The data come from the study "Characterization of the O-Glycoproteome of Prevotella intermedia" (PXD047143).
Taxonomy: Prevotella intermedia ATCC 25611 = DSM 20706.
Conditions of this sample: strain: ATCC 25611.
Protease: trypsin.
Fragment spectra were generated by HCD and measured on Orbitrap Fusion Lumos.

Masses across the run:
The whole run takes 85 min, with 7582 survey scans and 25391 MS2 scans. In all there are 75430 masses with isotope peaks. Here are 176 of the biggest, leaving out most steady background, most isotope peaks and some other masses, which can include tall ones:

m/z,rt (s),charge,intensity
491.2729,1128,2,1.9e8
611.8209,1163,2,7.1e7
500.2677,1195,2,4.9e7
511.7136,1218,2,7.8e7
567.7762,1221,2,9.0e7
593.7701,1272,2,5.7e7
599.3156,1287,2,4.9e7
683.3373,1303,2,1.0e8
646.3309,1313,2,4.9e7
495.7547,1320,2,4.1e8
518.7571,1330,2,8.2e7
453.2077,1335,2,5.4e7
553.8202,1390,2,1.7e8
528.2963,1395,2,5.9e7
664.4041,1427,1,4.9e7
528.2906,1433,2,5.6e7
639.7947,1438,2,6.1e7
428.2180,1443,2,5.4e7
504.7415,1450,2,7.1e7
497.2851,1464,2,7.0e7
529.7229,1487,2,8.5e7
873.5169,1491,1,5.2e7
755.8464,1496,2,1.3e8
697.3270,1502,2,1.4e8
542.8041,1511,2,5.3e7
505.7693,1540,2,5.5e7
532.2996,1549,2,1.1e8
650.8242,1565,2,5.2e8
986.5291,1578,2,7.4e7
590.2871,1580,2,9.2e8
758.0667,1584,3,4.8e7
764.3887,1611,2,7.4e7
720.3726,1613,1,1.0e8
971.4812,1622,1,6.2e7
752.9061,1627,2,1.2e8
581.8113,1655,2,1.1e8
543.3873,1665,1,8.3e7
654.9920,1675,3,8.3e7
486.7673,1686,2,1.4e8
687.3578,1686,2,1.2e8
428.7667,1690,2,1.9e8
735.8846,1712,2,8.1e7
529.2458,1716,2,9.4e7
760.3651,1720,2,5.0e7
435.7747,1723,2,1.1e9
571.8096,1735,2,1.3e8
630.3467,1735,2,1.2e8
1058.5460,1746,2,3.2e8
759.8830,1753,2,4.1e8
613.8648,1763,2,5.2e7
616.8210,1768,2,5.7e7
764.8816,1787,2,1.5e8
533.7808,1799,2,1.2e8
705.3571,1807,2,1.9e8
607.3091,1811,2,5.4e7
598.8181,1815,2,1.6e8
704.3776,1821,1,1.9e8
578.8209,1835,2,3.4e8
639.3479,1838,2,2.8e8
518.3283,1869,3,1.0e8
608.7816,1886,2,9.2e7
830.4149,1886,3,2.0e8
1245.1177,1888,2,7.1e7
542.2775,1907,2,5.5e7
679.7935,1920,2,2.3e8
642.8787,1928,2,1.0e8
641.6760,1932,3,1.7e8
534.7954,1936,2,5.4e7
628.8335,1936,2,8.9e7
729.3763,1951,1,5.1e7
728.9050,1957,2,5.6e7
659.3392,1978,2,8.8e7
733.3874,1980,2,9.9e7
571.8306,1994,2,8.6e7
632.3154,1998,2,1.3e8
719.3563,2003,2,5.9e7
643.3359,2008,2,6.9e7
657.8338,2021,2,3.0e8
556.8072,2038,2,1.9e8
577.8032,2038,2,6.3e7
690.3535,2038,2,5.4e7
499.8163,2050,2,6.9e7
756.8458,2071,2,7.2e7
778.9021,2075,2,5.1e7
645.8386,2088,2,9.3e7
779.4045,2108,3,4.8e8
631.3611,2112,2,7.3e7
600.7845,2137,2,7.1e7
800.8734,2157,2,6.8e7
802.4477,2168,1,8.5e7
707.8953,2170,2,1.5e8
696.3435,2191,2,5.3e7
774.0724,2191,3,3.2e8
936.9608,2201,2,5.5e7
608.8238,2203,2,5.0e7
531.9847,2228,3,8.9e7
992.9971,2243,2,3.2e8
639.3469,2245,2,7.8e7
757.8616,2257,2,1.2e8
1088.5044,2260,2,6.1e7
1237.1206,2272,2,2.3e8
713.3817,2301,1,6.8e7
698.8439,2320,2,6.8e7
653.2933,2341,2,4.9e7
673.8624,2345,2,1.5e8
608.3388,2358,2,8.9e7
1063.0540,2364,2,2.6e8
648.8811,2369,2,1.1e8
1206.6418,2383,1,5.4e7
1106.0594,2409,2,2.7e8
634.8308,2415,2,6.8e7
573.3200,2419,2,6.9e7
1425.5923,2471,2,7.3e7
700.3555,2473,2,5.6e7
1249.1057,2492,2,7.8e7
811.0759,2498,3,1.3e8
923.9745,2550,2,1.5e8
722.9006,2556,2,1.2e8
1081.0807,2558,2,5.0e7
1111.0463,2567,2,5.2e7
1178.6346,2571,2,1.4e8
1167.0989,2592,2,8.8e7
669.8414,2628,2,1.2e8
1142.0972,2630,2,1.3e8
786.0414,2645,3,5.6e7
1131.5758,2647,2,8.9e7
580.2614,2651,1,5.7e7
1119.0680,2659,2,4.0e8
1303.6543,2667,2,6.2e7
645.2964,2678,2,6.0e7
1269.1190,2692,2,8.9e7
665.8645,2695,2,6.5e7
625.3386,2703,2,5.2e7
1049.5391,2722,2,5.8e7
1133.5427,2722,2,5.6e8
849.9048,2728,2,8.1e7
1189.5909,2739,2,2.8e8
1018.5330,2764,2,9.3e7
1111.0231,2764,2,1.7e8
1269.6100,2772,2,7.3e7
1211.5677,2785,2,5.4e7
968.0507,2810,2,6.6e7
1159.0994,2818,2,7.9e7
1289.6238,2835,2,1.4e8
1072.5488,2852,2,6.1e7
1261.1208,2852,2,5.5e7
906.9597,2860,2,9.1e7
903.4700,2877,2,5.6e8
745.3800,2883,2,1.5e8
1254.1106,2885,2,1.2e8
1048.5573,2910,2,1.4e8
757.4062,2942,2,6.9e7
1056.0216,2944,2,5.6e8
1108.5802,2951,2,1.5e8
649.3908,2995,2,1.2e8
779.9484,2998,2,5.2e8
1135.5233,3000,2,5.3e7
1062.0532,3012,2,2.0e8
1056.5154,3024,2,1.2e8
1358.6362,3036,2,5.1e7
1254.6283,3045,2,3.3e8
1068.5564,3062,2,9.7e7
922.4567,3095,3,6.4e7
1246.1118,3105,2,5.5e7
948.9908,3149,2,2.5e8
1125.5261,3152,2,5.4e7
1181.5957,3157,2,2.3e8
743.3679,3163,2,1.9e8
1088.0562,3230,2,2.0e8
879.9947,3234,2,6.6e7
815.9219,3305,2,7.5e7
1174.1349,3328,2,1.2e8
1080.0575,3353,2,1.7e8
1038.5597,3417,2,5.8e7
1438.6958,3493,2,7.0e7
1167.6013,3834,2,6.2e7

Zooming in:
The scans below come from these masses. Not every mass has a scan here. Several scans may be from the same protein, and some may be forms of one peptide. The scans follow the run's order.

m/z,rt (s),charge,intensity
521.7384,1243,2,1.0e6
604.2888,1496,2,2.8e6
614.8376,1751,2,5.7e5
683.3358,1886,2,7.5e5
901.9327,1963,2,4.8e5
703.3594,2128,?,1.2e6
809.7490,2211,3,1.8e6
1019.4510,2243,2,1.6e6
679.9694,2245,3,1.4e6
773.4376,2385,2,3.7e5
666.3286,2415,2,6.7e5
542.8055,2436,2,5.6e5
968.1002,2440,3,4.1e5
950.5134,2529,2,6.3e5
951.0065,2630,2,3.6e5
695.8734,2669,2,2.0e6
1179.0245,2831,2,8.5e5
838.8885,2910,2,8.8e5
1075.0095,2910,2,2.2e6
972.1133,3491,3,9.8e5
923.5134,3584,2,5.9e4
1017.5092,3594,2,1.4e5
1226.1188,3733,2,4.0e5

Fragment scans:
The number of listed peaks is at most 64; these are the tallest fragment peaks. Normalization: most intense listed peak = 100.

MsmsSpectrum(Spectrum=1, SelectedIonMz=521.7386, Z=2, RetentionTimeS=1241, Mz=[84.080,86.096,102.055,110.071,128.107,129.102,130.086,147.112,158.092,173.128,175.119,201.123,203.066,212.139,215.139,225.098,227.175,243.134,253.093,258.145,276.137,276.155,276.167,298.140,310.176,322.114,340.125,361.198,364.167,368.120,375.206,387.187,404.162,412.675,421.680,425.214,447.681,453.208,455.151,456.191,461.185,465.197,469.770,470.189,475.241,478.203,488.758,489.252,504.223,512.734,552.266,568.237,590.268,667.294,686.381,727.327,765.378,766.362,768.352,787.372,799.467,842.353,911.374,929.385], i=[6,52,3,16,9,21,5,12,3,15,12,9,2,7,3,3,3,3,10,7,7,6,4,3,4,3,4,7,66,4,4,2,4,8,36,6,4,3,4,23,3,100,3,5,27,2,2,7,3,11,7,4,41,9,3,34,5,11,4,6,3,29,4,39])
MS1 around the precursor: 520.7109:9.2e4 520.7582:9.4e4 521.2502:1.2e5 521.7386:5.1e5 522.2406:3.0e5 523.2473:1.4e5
Candidate: ISDHDNWR
Match confidence: almost certain, 99%
Lower-ranked matches: none
From: WbqC-like protein (CUC04_06540, A0A2G9IH39)
Peaks accounted for: {"y1": 175.12, "y2": 361.20, "y3": 475.24, "y4": 590.27, "y5": 727.33, "y5²⁺": 364.17, "y6": 842.35, "y6²⁺": 421.68, "y7": 929.39, "y7²⁺": 465.20, "b2": 201.12, "b4": 453.21, "b5": 568.24, "y1-NH3": 158.09, "y6-H2O²⁺": 412.68, "y7-H2O": 911.37, "y7-H2O²⁺": 456.19, "b3-H2O": 298.14, "a2": 173.13, "a4": 425.21, "p-H2O²⁺": 512.73, "int. SD": 203.07, "int. DH-CO": 225.10, "int. DH": 253.09, "int. SDH-H2O": 322.11, "int. SDH": 340.13, "int. DHD": 368.12, "int. SDHD": 455.15, "imm. L/I": 86.10, "imm. H": 110.07}

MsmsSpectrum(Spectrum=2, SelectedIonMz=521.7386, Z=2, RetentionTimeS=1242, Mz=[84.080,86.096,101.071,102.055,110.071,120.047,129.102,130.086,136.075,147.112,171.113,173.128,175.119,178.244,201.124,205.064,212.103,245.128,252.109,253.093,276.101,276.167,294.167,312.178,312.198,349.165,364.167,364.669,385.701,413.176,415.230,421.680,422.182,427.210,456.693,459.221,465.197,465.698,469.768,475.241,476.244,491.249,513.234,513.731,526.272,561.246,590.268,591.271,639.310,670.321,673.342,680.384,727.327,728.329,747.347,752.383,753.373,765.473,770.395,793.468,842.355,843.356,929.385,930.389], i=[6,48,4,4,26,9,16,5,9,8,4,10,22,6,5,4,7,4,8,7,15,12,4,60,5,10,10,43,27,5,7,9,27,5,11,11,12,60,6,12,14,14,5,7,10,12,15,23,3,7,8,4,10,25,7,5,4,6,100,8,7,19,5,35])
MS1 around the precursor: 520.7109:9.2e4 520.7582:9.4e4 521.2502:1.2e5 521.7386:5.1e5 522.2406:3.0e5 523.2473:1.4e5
Same precursor as scan 1 and at about the same time. Recurring here: scan 1's y3, y4, y5, y5²⁺, y6, y6²⁺, y7 and y7²⁺.
Candidate: ISDHDNWR
Match confidence: almost certain, 99%
Lower-ranked matches: none
From: WbqC-like protein (CUC04_06540, A0A2G9IH39)
Peaks accounted for: {"y1": 175.12, "y3": 475.24, "y4": 590.27, "y5": 727.33, "y5²⁺": 364.17, "y6": 842.36, "y6²⁺": 421.68, "y7": 929.39, "y7²⁺": 465.20, "b2": 201.12, "a2": 173.13, "imm. L/I": 86.10, "imm. H": 110.07}

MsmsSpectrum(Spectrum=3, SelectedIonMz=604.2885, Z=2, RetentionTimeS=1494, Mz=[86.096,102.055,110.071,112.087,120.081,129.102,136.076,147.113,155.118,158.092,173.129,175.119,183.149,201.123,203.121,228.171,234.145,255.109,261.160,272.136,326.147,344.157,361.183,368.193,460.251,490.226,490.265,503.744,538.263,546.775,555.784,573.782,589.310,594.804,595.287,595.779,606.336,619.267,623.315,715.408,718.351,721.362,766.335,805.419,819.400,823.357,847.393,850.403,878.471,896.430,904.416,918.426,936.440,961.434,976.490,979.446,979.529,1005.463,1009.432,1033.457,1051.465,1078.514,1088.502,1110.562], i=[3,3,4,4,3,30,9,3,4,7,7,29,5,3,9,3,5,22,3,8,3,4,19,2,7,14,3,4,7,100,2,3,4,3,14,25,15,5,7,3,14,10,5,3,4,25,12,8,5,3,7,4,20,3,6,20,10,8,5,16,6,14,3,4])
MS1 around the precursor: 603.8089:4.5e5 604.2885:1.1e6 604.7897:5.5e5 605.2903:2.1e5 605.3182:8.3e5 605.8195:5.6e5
Candidate: DRLGFEEGER
Match confidence: almost certain, 99%
Lower-ranked matches: none
From: Protein translocase subunit SecA (secA, A0A0T7APW0)
Peaks accounted for: {"y1": 175.12, "y3": 361.18, "y4": 490.23, "y5": 619.27, "y6": 766.34, "y7": 823.36, "y8": 936.44, "y9²⁺": 546.78, "b2": 272.14, "b5": 589.31, "b6": 718.35, "b7": 847.39, "b8": 904.42, "b9": 1033.46, "y1-NH3": 158.09, "y3-NH3": 344.16, "y8-H2O": 918.43, "y9-NH3²⁺": 538.26, "b2-NH3": 255.11, "b3-NH3": 368.19, "a7": 819.40, "a9": 1005.46, "p-H2O²⁺": 595.29, "p-NH3²⁺": 595.78, "imm. L/I": 86.10, "imm. E": 102.06, "imm. R-NH3": 112.09, "imm. F": 120.08}

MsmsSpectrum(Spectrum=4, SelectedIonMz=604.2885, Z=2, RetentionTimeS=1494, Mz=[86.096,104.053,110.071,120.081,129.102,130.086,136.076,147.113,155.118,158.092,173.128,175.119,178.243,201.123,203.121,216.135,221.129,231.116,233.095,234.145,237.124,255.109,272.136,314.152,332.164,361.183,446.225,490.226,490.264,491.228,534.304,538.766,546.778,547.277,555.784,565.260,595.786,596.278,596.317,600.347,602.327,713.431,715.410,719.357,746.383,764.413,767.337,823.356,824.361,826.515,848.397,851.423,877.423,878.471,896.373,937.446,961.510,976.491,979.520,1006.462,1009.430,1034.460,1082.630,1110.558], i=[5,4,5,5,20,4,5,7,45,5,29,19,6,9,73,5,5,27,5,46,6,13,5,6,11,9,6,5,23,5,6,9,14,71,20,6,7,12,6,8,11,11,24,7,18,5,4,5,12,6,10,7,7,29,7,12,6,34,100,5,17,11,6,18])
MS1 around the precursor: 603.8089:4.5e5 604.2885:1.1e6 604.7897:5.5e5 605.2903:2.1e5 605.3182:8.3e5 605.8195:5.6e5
Same precursor as scan 3 and at about the same time. The peaks in common include scan 3's b2, y1, y3, y4, y7 and y9²⁺.
Candidate: DRLGFEEGER
Match confidence: highly likely, 90%
Lower-ranked matches: none
From: Protein translocase subunit SecA (secA, A0A0T7APW0)
Peaks accounted for: {"y1": 175.12, "y3": 361.18, "y4": 490.23, "y7": 823.36, "y9²⁺": 546.78, "b2": 272.14, "y1-NH3": 158.09, "b2-NH3": 255.11, "imm. L/I": 86.10, "imm. F": 120.08}

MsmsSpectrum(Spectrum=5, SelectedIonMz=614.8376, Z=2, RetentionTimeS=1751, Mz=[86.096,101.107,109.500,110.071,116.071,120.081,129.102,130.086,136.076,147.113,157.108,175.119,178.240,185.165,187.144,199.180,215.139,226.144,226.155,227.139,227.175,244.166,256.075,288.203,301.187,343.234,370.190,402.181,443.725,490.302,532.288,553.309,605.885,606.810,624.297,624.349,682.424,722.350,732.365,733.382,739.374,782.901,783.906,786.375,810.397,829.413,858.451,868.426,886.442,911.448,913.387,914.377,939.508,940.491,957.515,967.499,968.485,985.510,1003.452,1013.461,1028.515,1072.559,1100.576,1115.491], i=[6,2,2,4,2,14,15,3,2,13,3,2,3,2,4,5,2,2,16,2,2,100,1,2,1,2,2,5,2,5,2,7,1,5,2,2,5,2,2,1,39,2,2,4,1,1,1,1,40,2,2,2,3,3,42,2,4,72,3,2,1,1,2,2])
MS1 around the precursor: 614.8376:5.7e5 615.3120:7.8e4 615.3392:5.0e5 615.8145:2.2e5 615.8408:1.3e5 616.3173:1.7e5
Candidate: RPLADADFVPK
Match confidence: almost certain, 99%
Lower-ranked matches: none
From: WbqC-like protein (CUC04_06540, A0A2G9IH39)
Peaks accounted for: {"y1": 147.11, "y2": 244.17, "y3": 343.23, "y4": 490.30, "y10": 1072.56, "b5": 553.31, "b6": 624.35, "b7": 739.37, "b7²⁺": 370.19, "b8": 886.44, "b8²⁺": 443.73, "b9": 985.51, "y1-H2O": 129.10, "y1-NH3": 130.09, "y2-H2O": 226.16, "y2-NH3": 227.14, "b7-NH3": 722.35, "b8-H2O": 868.43, "b9-H2O": 967.50, "b9-NH3": 968.49, "a8": 858.45, "a9": 957.52, "imm. L/I": 86.10, "imm. K": 101.11, "imm. F": 120.08}

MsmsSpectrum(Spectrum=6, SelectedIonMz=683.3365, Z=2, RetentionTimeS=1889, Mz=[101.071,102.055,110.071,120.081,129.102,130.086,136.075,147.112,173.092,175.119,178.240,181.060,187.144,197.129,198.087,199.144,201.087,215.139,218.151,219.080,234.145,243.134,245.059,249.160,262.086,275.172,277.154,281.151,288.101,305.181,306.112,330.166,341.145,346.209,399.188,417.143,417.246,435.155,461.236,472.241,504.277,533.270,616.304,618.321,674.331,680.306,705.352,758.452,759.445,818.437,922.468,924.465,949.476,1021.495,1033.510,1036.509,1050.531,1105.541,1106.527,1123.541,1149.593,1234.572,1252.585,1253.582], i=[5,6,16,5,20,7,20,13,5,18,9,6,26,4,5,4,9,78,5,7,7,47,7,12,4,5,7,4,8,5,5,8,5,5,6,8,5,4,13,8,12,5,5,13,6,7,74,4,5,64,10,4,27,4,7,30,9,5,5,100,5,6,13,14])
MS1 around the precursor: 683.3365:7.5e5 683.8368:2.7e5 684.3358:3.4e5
Candidate: IESSMISNSIER
Match confidence: almost certain, 99%
Lower-ranked matches: none
From: Protein translocase subunit SecA (secA, A0A0T7APW0)
Peaks accounted for: {"y1": 175.12, "y3": 417.25, "y4": 504.28, "y5": 618.32, "y6": 705.35, "y7": 818.44, "y8": 949.48, "y9": 1036.51, "y10": 1123.54, "y11": 1252.59, "b2": 243.13, "b3": 330.17, "y10-H2O": 1105.54, "y11-H2O": 1234.57, "b4-H2O": 399.19, "a2": 215.14, "p-H2O²⁺": 674.33, "int. SM": 219.08, "int. SSM-H2O": 288.10, "int. SSM": 306.11, "int. ESSM": 435.16, "imm. E": 102.06, "y11+i": 1253.58}

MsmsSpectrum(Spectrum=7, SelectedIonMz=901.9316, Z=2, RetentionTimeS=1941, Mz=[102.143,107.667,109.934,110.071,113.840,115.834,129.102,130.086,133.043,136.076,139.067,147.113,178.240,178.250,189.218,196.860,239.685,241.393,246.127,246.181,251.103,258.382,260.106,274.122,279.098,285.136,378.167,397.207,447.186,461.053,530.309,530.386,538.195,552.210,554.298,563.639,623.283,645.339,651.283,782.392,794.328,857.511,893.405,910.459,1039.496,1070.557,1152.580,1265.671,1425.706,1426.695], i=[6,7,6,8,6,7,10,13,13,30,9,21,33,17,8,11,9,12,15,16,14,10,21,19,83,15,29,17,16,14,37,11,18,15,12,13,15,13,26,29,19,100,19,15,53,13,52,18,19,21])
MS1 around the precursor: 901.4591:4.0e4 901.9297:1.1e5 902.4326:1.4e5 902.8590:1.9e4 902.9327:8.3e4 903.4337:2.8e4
Candidate: YDVC[+57.0215]LIEQHDHFVK
Match confidence: almost certain, 99%
Lower-ranked matches: none
From: WbqC-like protein (CUC04_06540, A0A2G9IH39)
Peaks accounted for: {"y1": 147.11, "y2": 246.18, "y4": 530.31, "y5": 645.34, "y6": 782.39, "y7": 910.46, "y8": 1039.50, "y9": 1152.58, "y10": 1265.67, "y11": 1425.71, "b2": 279.10, "b3": 378.17, "b4": 538.20, "b5": 651.28, "b7": 893.41, "y1-H2O": 129.10, "y1-NH3": 130.09, "a2": 251.10, "a5": 623.28, "int. C[+57.0215]L-CO": 246.13, "int. VC[+57.0215]": 260.11, "int. C[+57.0215]L": 274.12, "int. HF": 285.14, "imm. H": 110.07, "imm. C(cam)": 133.04, "imm. Y": 136.08}

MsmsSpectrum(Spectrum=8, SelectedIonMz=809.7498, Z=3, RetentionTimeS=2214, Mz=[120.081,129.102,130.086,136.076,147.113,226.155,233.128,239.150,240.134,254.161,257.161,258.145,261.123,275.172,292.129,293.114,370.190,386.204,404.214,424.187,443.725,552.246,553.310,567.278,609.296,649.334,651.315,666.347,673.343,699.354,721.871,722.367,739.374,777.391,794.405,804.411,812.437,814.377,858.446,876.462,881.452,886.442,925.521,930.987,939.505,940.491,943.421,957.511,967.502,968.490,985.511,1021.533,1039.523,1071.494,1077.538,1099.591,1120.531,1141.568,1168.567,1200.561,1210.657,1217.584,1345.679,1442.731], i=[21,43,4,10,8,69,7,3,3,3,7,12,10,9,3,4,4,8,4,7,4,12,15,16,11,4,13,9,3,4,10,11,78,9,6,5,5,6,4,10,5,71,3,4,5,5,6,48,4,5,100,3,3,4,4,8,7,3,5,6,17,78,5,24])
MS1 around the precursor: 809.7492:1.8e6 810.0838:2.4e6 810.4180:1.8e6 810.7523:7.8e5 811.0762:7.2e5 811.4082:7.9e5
Compared with scan 5, the neutral mass is about 1198.57 Da heavier. Shared peaks include scan 5's b5, b7, b7²⁺, b8, b8²⁺, b9 and y1. Moved by the same mass: that scan's y2 to 1442.73 (y11 here).
Candidate: RPLADADFVPKPYYQVYEQK
Match confidence: almost certain, 99%
Lower-ranked matches: none
From: WbqC-like protein (CUC04_06540, A0A2G9IH39)
Peaks accounted for: {"y1": 147.11, "y2": 275.17, "y3": 404.21, "y4": 567.28, "y5": 666.35, "y6": 794.41, "y8": 1120.53, "y9": 1217.58, "y9²⁺": 609.30, "y10": 1345.68, "y10²⁺": 673.34, "y11": 1442.73, "y11²⁺": 721.87, "b2": 254.16, "b5": 553.31, "b7": 739.37, "b7²⁺": 370.19, "b8": 886.44, "b8²⁺": 443.73, "b9": 985.51, "b11": 1210.66, "b15²⁺": 881.45, "b16²⁺": 930.99, "y1-H2O": 129.10, "y1-NH3": 130.09, "y2-H2O": 257.16, "y2-NH3": 258.15, "y3-H2O": 386.20, "y9-NH3": 1200.56, "b9-H2O": 967.50, "b9-NH3": 968.49, "a8": 858.45, "a9": 957.51, "int. PK": 226.16, "int. PY-CO": 233.13, "int. PY": 261.12, "int. YQ": 292.13, "int. YE": 293.11, "int. PYY": 424.19, "int. PYYQ": 552.25, "int. PKPYY": 649.33, "int. PYYQV": 651.32, "int. PKPYYQ": 777.39, "int. PYYQVY": 814.38, "imm. F": 120.08, "imm. Y": 136.08, "y11²⁺+i": 722.37}

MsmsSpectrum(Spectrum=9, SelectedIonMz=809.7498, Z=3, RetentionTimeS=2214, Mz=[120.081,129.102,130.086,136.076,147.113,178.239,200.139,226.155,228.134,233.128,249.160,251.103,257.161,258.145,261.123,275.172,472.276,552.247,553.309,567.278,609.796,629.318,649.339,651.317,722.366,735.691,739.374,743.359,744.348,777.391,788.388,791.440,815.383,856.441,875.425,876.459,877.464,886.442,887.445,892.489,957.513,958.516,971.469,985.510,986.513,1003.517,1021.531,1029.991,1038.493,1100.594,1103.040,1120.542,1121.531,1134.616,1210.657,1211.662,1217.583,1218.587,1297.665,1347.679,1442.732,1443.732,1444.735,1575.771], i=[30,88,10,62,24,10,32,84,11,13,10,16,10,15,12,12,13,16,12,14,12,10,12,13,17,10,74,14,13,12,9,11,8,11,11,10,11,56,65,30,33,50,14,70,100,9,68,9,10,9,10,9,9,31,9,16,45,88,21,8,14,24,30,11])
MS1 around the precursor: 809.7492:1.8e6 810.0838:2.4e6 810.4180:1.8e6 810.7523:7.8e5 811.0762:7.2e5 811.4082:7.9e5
The same precursor as scan 8 and at about the same time. Shared peaks include scan 8's b9, b11, y1, y2, y4, y8, y9 and y11.
Candidate: RPLADADFVPKPYYQVYEQK
Match confidence: highly likely, 90%
Lower-ranked matches: none
From: WbqC-like protein (CUC04_06540, A0A2G9IH39)
Peaks accounted for: {"y1": 147.11, "y2": 275.17, "y4": 567.28, "y8": 1120.54, "y9": 1217.58, "y11": 1442.73, "b5": 553.31, "b7": 739.37, "b8": 886.44, "b9": 985.51, "b11": 1210.66, "y1-H2O": 129.10, "y1-NH3": 130.09, "y2-H2O": 257.16, "y2-NH3": 258.15, "b17-H2O²⁺": 1003.52, "a9": 957.51, "int. PYYQ": 552.25, "int. PYYQV": 651.32, "int. PKPYYQ": 777.39, "imm. F": 120.08, "imm. Y": 136.08, "y11+i": 1443.73, "y11+2i": 1444.74}

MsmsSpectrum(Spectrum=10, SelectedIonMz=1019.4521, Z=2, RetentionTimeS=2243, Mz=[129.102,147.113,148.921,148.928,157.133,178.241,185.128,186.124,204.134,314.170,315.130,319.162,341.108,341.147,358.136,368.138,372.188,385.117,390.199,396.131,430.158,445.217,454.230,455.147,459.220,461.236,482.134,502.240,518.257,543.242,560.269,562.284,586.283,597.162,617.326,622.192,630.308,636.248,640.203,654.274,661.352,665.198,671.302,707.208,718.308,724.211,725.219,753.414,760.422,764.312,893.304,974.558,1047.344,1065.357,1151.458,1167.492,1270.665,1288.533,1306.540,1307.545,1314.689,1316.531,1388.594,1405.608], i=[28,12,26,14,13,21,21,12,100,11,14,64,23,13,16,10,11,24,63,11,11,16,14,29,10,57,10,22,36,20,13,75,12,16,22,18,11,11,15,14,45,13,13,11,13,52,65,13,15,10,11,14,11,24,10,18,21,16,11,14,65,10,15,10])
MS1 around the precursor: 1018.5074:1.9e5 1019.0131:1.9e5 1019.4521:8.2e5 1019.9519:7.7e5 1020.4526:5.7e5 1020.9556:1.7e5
Candidate: LAENDQPAGDLTVVTAADGK with an iron(III) ion in place of three protons (+52.911 Da) (unlocalised)
Match confidence: highly likely, 90%
Lower-ranked matches: none
From: Lipocalin-like domain-containing protein (CUB97_06975, A0A2M8M9W2)
Peaks accounted for: {"y1": 147.11, "y2": 204.13, "y3": 319.16, "y4": 390.20, "y5": 461.24, "y6": 562.28, "y7": 661.35, "y8": 760.42, "y10": 974.56, "y14": 1314.69, "b2": 185.13, "b3": 314.17, "b6": 724.21, "y1-H2O": 129.10, "y2-H2O": 186.12, "y4-H2O": 372.19, "a2": 157.13, "int. AEN": 315.13, "int. PAGD": 341.15, "int. PAGDL": 454.23}

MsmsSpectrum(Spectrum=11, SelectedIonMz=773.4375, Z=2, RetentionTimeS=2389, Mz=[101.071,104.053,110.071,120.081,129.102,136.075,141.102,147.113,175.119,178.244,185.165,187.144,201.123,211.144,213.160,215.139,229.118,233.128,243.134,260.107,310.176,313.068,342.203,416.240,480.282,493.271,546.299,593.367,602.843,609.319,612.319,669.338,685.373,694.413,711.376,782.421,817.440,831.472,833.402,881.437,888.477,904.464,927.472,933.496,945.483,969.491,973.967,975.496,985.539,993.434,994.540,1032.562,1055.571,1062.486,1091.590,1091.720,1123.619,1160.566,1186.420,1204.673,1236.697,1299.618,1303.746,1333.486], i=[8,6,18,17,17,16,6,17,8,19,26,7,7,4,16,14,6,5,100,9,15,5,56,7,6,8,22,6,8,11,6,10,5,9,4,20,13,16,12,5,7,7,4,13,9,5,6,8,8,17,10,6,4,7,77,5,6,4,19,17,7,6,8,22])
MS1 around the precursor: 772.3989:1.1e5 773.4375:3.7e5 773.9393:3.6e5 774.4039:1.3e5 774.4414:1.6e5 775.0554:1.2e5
Candidate: IEVLPYHTLGIYK
Match confidence: almost certain, 99%
Lower-ranked matches: none
From: Pyruvate formate-lyase-activating enzyme (pflA, A0A2G8I8S9)
Peaks accounted for: {"y1": 147.11, "y2": 310.18, "y4": 480.28, "y5": 593.37, "y6": 694.41, "y7": 831.47, "y7²⁺": 416.24, "y8": 994.54, "y9": 1091.59, "y9²⁺": 546.30, "y10": 1204.67, "y10²⁺": 602.84, "y11": 1303.75, "b2": 243.13, "b3": 342.20, "b10": 1123.62, "b11": 1236.70, "y1-H2O": 129.10, "a2": 215.14, "int. VL-CO": 185.17, "int. EV-CO": 201.12, "int. LP": 211.14, "int. VL": 213.16, "int. EV": 229.12, "int. PYHTL": 612.32, "int. PYHTLG": 669.34, "imm. H": 110.07, "imm. Y": 136.08}
Further peaks fit a co-eluting peptide: VMIHQPLGGVQGQASDIEIEAK (3+, m/z 774.07): b5 609.32, y8 904.46, b9 933.50, y9 975.50, b10 1032.56

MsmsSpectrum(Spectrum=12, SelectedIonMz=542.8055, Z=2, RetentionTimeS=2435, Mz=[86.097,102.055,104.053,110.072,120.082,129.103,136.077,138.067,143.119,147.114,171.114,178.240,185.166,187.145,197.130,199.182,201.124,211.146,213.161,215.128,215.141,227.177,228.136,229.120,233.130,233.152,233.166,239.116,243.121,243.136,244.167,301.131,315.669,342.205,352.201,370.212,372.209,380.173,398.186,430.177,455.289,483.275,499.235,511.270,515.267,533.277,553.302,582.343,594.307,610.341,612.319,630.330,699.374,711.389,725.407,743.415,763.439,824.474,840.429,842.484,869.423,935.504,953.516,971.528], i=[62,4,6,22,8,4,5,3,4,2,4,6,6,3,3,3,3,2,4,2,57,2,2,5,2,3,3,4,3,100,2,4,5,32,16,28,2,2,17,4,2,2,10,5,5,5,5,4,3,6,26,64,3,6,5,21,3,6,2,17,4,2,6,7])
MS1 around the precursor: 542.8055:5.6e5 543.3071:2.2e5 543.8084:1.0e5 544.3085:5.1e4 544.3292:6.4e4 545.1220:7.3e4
Compared with scan 11, the neutral mass is about 461.26 Da lighter. Shared peaks include that scan's b2 and b3. Shifted by that mass, divided by the ion's charge: that scan's y6 to 233.15 (y2 here), y7 to 370.21 (y3 here), y8 to 533.28 (y4 here), y9 to 630.33 (y5 here), y9²⁺ to 315.67 (y5²⁺ here).
Candidate: IEVLPYHTL
Match confidence: almost certain, 99%
Lower-ranked matches: none
From: Pyruvate formate-lyase-activating enzyme (pflA, A0A2G8I8S9)
Peaks accounted for: {"y2": 233.15, "y3": 370.21, "y4": 533.28, "y5": 630.33, "y5²⁺": 315.67, "y6": 743.42, "y6²⁺": 372.21, "y7": 842.48, "y8": 971.53, "b2": 243.14, "b3": 342.21, "b4": 455.29, "b8": 953.52, "y3-H2O": 352.20, "y4-H2O": 515.27, "y5-H2O": 612.32, "y6-H2O": 725.41, "y7-H2O": 824.47, "b8-H2O": 935.50, "a2": 215.14, "int. VL-CO": 185.17, "int. EV-CO": 201.12, "int. LP": 211.15, "int. VL": 213.16, "int. EV": 229.12, "int. HT": 239.12, "int. YH": 301.13, "int. PYH": 398.19, "int. PYHT": 499.24, "int. LPYH": 511.27, "imm. L/I": 86.10, "imm. E": 102.06, "imm. H": 110.07, "imm. Y": 136.08}

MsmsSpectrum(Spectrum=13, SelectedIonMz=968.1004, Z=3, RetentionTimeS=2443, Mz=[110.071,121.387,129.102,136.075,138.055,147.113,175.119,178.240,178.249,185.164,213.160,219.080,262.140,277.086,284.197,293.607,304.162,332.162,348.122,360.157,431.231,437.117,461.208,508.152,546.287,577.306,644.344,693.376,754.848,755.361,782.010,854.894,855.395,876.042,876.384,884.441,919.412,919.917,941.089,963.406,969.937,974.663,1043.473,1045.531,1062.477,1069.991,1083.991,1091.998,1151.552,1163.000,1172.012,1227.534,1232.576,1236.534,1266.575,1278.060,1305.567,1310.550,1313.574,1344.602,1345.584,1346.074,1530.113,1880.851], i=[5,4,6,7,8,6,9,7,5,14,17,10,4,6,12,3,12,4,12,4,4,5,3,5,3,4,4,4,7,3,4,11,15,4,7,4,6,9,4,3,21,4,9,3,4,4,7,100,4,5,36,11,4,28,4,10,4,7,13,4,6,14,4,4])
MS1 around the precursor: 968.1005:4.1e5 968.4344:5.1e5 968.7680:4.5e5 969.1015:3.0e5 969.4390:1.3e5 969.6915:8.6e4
Candidate: VLAM[+15.9949]EC[+57.0215]PFTEAEFENTGREELEER
Match confidence: almost certain, 99%
Lower-ranked matches: none
From: Protein translocase subunit SecA (secA, A0A0T7APW0)
Peaks accounted for: {"y1": 175.12, "y2": 304.16, "y4": 546.29, "y10": 1232.58, "y12²⁺": 754.85, "y14²⁺": 854.89, "y15²⁺": 919.41, "y16²⁺": 969.94, "y17²⁺": 1043.47, "y18²⁺": 1092.00, "y19²⁺": 1172.01, "y20²⁺": 1236.53, "b2": 213.16, "b3": 284.20, "b4": 431.23, "y11-NH3": 1344.60, "y19-H2O²⁺": 1163.00, "y20-H2O²⁺": 1227.53, "a2": 185.16, "int. AM[+15.9949]": 219.08, "int. M[+15.9949]E": 277.09, "int. LAM[+15.9949]": 332.16, "int. AM[+15.9949]E": 348.12, "int. M[+15.9949]EC[+57.0215]": 437.12, "int. LAM[+15.9949]E": 461.21, "int. AM[+15.9949]EC[+57.0215]": 508.15, "y14²⁺+i": 855.40, "y15²⁺+i": 919.92}

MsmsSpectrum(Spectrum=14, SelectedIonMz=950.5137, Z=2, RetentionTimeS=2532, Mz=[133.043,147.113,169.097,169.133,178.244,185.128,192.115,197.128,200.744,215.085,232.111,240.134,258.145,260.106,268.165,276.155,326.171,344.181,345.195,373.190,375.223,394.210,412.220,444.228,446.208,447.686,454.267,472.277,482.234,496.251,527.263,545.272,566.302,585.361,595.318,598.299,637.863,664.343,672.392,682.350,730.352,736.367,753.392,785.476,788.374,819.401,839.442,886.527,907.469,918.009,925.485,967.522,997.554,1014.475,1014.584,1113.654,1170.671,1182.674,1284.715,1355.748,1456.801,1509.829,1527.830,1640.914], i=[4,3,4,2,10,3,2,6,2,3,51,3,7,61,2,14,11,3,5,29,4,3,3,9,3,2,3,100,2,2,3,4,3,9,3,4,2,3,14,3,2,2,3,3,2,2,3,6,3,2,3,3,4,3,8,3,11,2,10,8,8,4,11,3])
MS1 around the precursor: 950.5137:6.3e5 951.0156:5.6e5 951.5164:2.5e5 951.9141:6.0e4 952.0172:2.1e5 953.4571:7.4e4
Candidate: C[+57.0215]VIATANGVQTLSIPVEK
Match confidence: almost certain, 99%
Lower-ranked matches: none
From: WbqC-like protein (CUC04_06540, A0A2G9IH39)
Peaks accounted for: {"y1": 147.11, "y2": 276.16, "y3": 375.22, "y4": 472.28, "y5": 585.36, "y6": 672.39, "y7": 785.48, "y8": 886.53, "y9": 1014.58, "y10": 1113.65, "y11": 1170.67, "y12": 1284.72, "y13": 1355.75, "y14": 1456.80, "y15": 1527.83, "y16": 1640.91, "b2": 260.11, "b3": 373.19, "b4": 444.23, "b5": 545.27, "b7": 730.35, "y2-H2O": 258.15, "y4-H2O": 454.27, "y9-NH3": 997.55, "y15-H2O": 1509.83, "b5-H2O": 527.26, "b6-H2O": 598.30, "a1": 133.04, "a2": 232.11, "a3": 345.20, "int. PV-CO": 169.13, "int. IA": 185.13, "int. PV": 197.13, "int. PVE": 326.17}

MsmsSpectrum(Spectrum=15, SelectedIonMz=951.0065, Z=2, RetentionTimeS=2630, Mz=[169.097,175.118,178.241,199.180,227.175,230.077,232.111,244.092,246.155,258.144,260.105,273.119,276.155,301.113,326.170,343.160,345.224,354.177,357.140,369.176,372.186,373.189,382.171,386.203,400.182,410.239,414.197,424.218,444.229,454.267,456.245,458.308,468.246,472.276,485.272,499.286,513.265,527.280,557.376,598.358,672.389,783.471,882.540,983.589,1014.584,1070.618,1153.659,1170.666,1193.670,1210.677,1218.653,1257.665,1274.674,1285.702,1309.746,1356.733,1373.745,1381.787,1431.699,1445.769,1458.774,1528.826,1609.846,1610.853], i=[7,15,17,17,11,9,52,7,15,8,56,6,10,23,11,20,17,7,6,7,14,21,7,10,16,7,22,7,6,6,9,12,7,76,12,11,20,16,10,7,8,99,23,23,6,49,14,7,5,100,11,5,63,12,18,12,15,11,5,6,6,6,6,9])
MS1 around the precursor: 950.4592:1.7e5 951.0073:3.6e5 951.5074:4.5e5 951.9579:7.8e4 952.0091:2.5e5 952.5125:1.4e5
Compared with scan 14, the neutral mass is about 0.99 Da heavier. Recurring here: scan 14's b2, b3, b4, y2, y4, y6, y9 and y11. Shifted by that mass: scan 14's y12 to 1285.70, y13 to 1356.73, y15 to 1528.83.
Candidate: C[+57.0215]VIATAN[+0.9840]GVQTLSIPVEK
Match confidence: almost certain, 99%
Lower-ranked matches: none
From: WbqC-like protein (CUC04_06540, A0A2G9IH39)
Peaks accounted for: {"y2": 276.16, "y4": 472.28, "y6": 672.39, "y9": 1014.58, "y11": 1170.67, "y12": 1285.70, "y13": 1356.73, "y15": 1528.83, "b2": 260.11, "b3": 373.19, "b4": 444.23, "y2-H2O": 258.14, "y4-H2O": 454.27, "y9-NH3²⁺": 499.29, "y11-NH3": 1153.66, "a2": 232.11, "int. AN[+0.9840]G": 244.09, "int. PVE": 326.17, "int. AN[+0.9840]GV": 343.16, "int. GVQT": 386.20, "int. N[+0.9840]GVQ": 400.18}

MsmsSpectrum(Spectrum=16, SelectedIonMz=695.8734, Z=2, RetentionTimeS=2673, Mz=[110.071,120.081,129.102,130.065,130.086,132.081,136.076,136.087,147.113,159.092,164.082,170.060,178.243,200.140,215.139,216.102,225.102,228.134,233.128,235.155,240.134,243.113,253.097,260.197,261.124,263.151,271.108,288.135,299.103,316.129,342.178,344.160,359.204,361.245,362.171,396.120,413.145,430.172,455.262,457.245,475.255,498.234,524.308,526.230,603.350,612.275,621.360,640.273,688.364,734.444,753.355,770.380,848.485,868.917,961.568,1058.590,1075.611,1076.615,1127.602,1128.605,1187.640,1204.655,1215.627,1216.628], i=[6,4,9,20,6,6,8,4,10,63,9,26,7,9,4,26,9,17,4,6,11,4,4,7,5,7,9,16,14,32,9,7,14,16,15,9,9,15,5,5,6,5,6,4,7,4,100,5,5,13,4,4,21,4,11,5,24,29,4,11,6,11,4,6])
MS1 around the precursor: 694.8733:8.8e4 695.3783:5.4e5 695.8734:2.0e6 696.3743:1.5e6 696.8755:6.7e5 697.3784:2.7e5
Candidate: WENLNIPYTLK
Match confidence: almost certain, 99%
Lower-ranked matches: none
From: Pyruvate formate-lyase-activating enzyme (pflA, A0A2G8I8S9)
Peaks accounted for: {"y1": 147.11, "y2": 260.20, "y3": 361.25, "y4": 524.31, "y5": 621.36, "y6": 734.44, "y7": 848.49, "y8": 961.57, "y9": 1075.61, "y10": 1204.66, "b2": 316.13, "b3": 430.17, "b6": 770.38, "y1-H2O": 129.10, "y1-NH3": 130.09, "y5-H2O": 603.35, "y9-NH3": 1058.59, "y10-NH3": 1187.64, "b3-NH3": 413.15, "b4-NH3": 526.23, "b5-NH3": 640.27, "b6-NH3": 753.36, "a2": 288.14, "int. NL-CO": 200.14, "int. TL": 215.14, "int. NL": 228.13, "int. PY-CO": 233.13, "int. PY": 261.12, "int. NLN": 342.18, "int. PYT-H2O": 344.16, "int. PYT": 362.17, "int. NLNI": 455.26, "int. IPYT": 475.26, "imm. Y": 136.08, "imm. W": 159.09, "y9+i": 1076.62}

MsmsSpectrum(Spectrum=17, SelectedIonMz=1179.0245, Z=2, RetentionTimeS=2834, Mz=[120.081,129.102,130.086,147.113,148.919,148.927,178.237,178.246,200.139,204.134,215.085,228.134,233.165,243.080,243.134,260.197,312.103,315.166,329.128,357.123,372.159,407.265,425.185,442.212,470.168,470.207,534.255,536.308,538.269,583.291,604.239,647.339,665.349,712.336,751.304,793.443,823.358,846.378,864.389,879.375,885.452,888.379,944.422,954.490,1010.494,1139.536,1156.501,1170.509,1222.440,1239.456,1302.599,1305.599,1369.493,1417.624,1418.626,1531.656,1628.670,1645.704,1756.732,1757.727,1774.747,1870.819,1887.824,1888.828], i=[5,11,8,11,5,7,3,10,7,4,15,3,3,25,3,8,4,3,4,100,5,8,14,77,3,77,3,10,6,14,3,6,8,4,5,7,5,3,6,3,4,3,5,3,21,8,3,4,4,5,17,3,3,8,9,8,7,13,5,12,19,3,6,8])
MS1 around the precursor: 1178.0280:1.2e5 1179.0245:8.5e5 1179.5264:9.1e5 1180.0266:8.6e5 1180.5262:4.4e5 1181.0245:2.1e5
Candidate: C[+39.9949]VNIIENNDYEGC[+57.0215]KEEFLK
Match confidence: more likely than not, 75%
Lower-ranked matches: none
From: Protein translocase subunit SecA (secA, A0A0T7APW0), if the peptide is right
Peaks accounted for: {"y1": 147.11, "y2": 260.20, "y3": 407.27, "y4": 536.31, "y5": 665.35, "y6": 793.44, "y8": 1010.49, "y9": 1139.54, "y10": 1302.60, "y11": 1417.62, "y12": 1531.66, "y13": 1645.70, "y13²⁺": 823.36, "y14": 1774.75, "y15": 1887.82, "y15²⁺": 944.42, "b2": 243.08, "b3": 357.12, "b4": 470.21, "b5": 583.29, "b6": 712.34, "y1-H2O": 129.10, "y1-NH3": 130.09, "y5-H2O": 647.34, "y13-NH3": 1628.67, "y14-H2O": 1756.73, "y14-NH3": 1757.73, "y14-NH3²⁺": 879.38, "y15-NH3": 1870.82, "a2": 215.09, "a3": 329.13, "a4": 442.21, "p-NH3²⁺": 1170.51, "int. NI-CO": 200.14, "int. NI": 228.13, "int. IE": 243.13, "int. KEEF": 534.26, "imm. F": 120.08, "y11+i": 1418.63, "y15+i": 1888.83}

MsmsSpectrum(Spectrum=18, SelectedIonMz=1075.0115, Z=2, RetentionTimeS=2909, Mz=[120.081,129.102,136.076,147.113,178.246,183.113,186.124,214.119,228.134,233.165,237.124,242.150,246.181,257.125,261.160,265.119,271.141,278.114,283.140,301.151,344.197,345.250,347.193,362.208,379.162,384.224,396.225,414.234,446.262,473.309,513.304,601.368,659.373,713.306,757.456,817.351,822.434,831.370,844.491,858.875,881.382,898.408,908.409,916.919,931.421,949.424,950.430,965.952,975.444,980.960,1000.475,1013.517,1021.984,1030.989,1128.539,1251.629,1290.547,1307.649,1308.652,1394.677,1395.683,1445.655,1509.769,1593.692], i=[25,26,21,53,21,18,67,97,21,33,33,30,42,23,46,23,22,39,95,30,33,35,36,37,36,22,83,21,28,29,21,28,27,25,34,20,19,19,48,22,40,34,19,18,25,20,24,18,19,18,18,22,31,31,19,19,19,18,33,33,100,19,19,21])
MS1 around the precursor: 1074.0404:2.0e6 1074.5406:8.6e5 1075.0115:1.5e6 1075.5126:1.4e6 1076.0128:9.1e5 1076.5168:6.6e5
Candidate: LAGMTGTASTEAGEFWDIYK picked at isotope +1
Match confidence: about even, 45%
Lower-ranked matches: none
From: Protein translocase subunit SecA (secA, A0A0T7APW0), if the peptide is right
Peaks accounted for: {"y1": 147.11, "y7": 1000.48, "y9": 1128.54, "y12": 1445.66, "b3": 242.15, "y1-H2O": 129.10, "imm. F": 120.08, "imm. Y": 136.08}

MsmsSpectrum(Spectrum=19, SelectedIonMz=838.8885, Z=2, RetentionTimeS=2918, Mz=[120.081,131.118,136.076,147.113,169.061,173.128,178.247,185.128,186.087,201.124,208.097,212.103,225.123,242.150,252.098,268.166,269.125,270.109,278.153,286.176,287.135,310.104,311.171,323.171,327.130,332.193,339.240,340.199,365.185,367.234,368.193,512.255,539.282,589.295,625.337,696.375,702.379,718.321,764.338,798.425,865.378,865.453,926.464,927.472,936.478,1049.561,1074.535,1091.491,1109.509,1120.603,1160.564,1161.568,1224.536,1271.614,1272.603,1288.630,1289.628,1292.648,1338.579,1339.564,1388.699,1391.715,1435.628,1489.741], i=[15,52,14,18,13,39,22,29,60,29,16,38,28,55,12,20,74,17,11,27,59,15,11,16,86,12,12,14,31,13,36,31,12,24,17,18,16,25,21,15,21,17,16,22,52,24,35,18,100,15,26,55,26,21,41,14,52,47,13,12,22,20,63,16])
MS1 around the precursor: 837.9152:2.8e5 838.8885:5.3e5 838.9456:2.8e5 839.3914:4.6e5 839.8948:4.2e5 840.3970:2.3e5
Candidate: unknown
Seems to contain ions of: IATVGDAIAYIQENAK (2+, m/z 838.95): y1 147.11, b2 185.13, b3 286.18, y3 332.19, y5 589.30, y6 702.38, y8 936.48, y9 1049.56, y10 1120.60, y12 1292.65, y13 1391.72

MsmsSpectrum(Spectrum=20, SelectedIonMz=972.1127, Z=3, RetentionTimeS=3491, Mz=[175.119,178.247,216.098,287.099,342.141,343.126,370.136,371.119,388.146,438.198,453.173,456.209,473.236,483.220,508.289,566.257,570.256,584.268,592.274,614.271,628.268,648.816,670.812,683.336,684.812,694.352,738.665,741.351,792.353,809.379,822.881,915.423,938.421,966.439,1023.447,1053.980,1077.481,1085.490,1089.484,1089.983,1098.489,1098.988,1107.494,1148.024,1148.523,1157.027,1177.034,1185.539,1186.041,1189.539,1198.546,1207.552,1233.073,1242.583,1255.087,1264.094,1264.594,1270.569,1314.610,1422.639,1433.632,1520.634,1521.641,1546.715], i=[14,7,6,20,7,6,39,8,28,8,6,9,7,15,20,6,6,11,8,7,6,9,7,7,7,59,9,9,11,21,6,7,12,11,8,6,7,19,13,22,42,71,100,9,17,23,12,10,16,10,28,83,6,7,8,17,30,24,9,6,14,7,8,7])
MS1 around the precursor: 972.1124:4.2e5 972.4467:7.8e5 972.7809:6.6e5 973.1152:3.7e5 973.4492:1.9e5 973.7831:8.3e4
Candidate: NGNTITVPAGQYILYGKFDDGEYGIR plus an iron(III) ion in place of three protons (+52.911 Da), site not determined
Match confidence: about even, 40%
Lower-ranked matches: none
From: Lipocalin-like domain-containing protein (CUB97_06975, A0A2M8M9W2), if the peptide is right
Peaks accounted for: {"y1": 175.12, "y4": 508.29, "y6": 694.35, "y7": 809.38, "y22²⁺": 1264.59, "y7-NH3": 792.35, "y19-H2O²⁺": 1098.99, "y20-H2O²⁺": 1148.52, "b4-NH3": 370.14, "b5-NH3": 483.22, "b6-NH3": 584.27, "b7-NH3": 683.34, "p-NH3³⁺": 966.44}

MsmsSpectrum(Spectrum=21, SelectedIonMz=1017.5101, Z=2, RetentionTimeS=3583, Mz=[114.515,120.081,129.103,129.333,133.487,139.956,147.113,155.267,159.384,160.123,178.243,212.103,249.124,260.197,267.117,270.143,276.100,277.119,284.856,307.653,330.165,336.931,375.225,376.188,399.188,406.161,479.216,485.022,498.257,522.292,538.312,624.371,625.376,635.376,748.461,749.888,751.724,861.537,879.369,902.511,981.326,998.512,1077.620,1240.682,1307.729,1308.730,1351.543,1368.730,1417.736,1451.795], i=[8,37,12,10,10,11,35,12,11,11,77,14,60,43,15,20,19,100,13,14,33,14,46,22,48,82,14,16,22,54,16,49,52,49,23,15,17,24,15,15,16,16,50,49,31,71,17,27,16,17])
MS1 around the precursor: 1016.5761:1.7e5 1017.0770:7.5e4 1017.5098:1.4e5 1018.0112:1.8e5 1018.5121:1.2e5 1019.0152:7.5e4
Candidate: FEELM[+15.9949]QYTDLLLFDIK
Match confidence: almost certain, 99%
Lower-ranked matches: none
From: Pyruvate formate-lyase-activating enzyme (pflA, A0A2G8I8S9)
Peaks accounted for: {"y1": 147.11, "y2": 260.20, "y3": 375.23, "y4": 522.29, "y5": 635.38, "y6": 748.46, "y7": 861.54, "y9": 1077.62, "y10": 1240.68, "y11": 1368.73, "b2": 277.12, "b3": 406.16, "y1-H2O": 129.10, "a2": 249.12, "int. M[+15.9949]Q": 276.10, "int. TDL": 330.17, "int. LFD": 376.19, "imm. F": 120.08}

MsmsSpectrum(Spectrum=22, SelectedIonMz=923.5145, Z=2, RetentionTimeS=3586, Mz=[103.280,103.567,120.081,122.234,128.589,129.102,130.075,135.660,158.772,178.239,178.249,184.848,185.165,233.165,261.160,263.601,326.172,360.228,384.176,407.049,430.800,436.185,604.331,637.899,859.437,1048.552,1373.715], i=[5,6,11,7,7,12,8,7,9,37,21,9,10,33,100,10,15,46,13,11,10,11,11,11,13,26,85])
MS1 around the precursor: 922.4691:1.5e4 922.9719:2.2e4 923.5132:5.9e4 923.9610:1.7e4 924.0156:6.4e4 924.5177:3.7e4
Candidate: LFVLPDITTELSQLEK
Match confidence: highly likely, 90%
Lower-ranked matches: none
From: Protein translocase subunit SecA (secA, A0A0T7APW0)
Peaks accounted for: {"y5": 604.33, "y9": 1048.55, "y12": 1373.72, "b2": 261.16, "b3": 360.23, "y1-H2O": 129.10, "a2": 233.17, "int. LPD": 326.17, "imm. F": 120.08}

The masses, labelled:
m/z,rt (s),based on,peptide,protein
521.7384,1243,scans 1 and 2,ISDHDNWR,WbqC-like protein (A0A2G9IH39)
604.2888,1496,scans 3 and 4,DRLGFEEGER,secA
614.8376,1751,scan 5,RPLADADFVPK,WbqC-like protein (A0A2G9IH39)
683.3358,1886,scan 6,IESSMISNSIER,secA
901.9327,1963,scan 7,YDVC[+57.0215]LIEQHDHFVK,WbqC-like protein (A0A2G9IH39)
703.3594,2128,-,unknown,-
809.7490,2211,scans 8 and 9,RPLADADFVPKPYYQVYEQK,WbqC-like protein (A0A2G9IH39)
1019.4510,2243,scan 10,LAENDQPAGDLTVVTAADGK with an iron(III) ion in place of three protons (+52.911 Da) (unlocalised),Lipocalin-like domain-containing protein (A0A2M8M9W2)
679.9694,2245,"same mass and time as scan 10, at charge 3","LAENDQPAGDLTVVTAADGK plus an iron(III) ion in place of three protons (+52.911 Da), site not determined",Lipocalin-like domain-containing protein (A0A2M8M9W2)
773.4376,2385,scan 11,IEVLPYHTLGIYK,pflA
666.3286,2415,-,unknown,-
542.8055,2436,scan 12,IEVLPYHTL,pflA
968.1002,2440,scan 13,VLAM[+15.9949]EC[+57.0215]PFTEAEFENTGREELEER,secA
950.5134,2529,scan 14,C[+57.0215]VIATANGVQTLSIPVEK,WbqC-like protein (A0A2G9IH39)
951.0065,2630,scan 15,C[+57.0215]VIATAN[+0.9840]GVQTLSIPVEK,WbqC-like protein (A0A2G9IH39)
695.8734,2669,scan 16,WENLNIPYTLK,pflA
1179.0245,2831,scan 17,C[+39.9949]VNIIENNDYEGC[+57.0215]KEEFLK (uncertain),"secA, if the peptide is right"
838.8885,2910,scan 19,unknown,-
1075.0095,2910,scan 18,LAGMTGTASTEAGEFWDIYK picked at isotope +1 (only a guess),"secA, if the peptide is right"
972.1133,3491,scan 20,"NGNTITVPAGQYILYGKFDDGEYGIR and an iron(III) ion in place of three protons (+52.911 Da), position not fixed by the fragments (only a guess)","Lipocalin-like domain-containing protein (A0A2M8M9W2), if the peptide is right"
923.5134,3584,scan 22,LFVLPDITTELSQLEK,secA
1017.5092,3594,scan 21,FEELM[+15.9949]QYTDLLLFDIK,pflA
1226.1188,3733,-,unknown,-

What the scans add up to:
- Scans 1, 2, 5, 7, 8, 9, 14 and 15: 5 peptides of WbqC-like protein (CUC04_06540, A0A2G9IH39). These scans cover residues 23-36, 43-60, 73-80 and 166-185 of its 209 residues.
- Scans 3, 4, 6, 13 and 22: 4 peptides of Protein translocase subunit SecA (secA, A0A0T7APW0). These scans cover residues 458-473, 779-800 and 874-897 of its 1118 residues. Scans 17 and 18 may belong here too.
- Scans 11, 12, 16 and 21: 4 peptides of Pyruvate formate-lyase-activating enzyme (pflA, A0A2G8I8S9). These scans cover residues 139-154 and 219-242 of its 263 residues.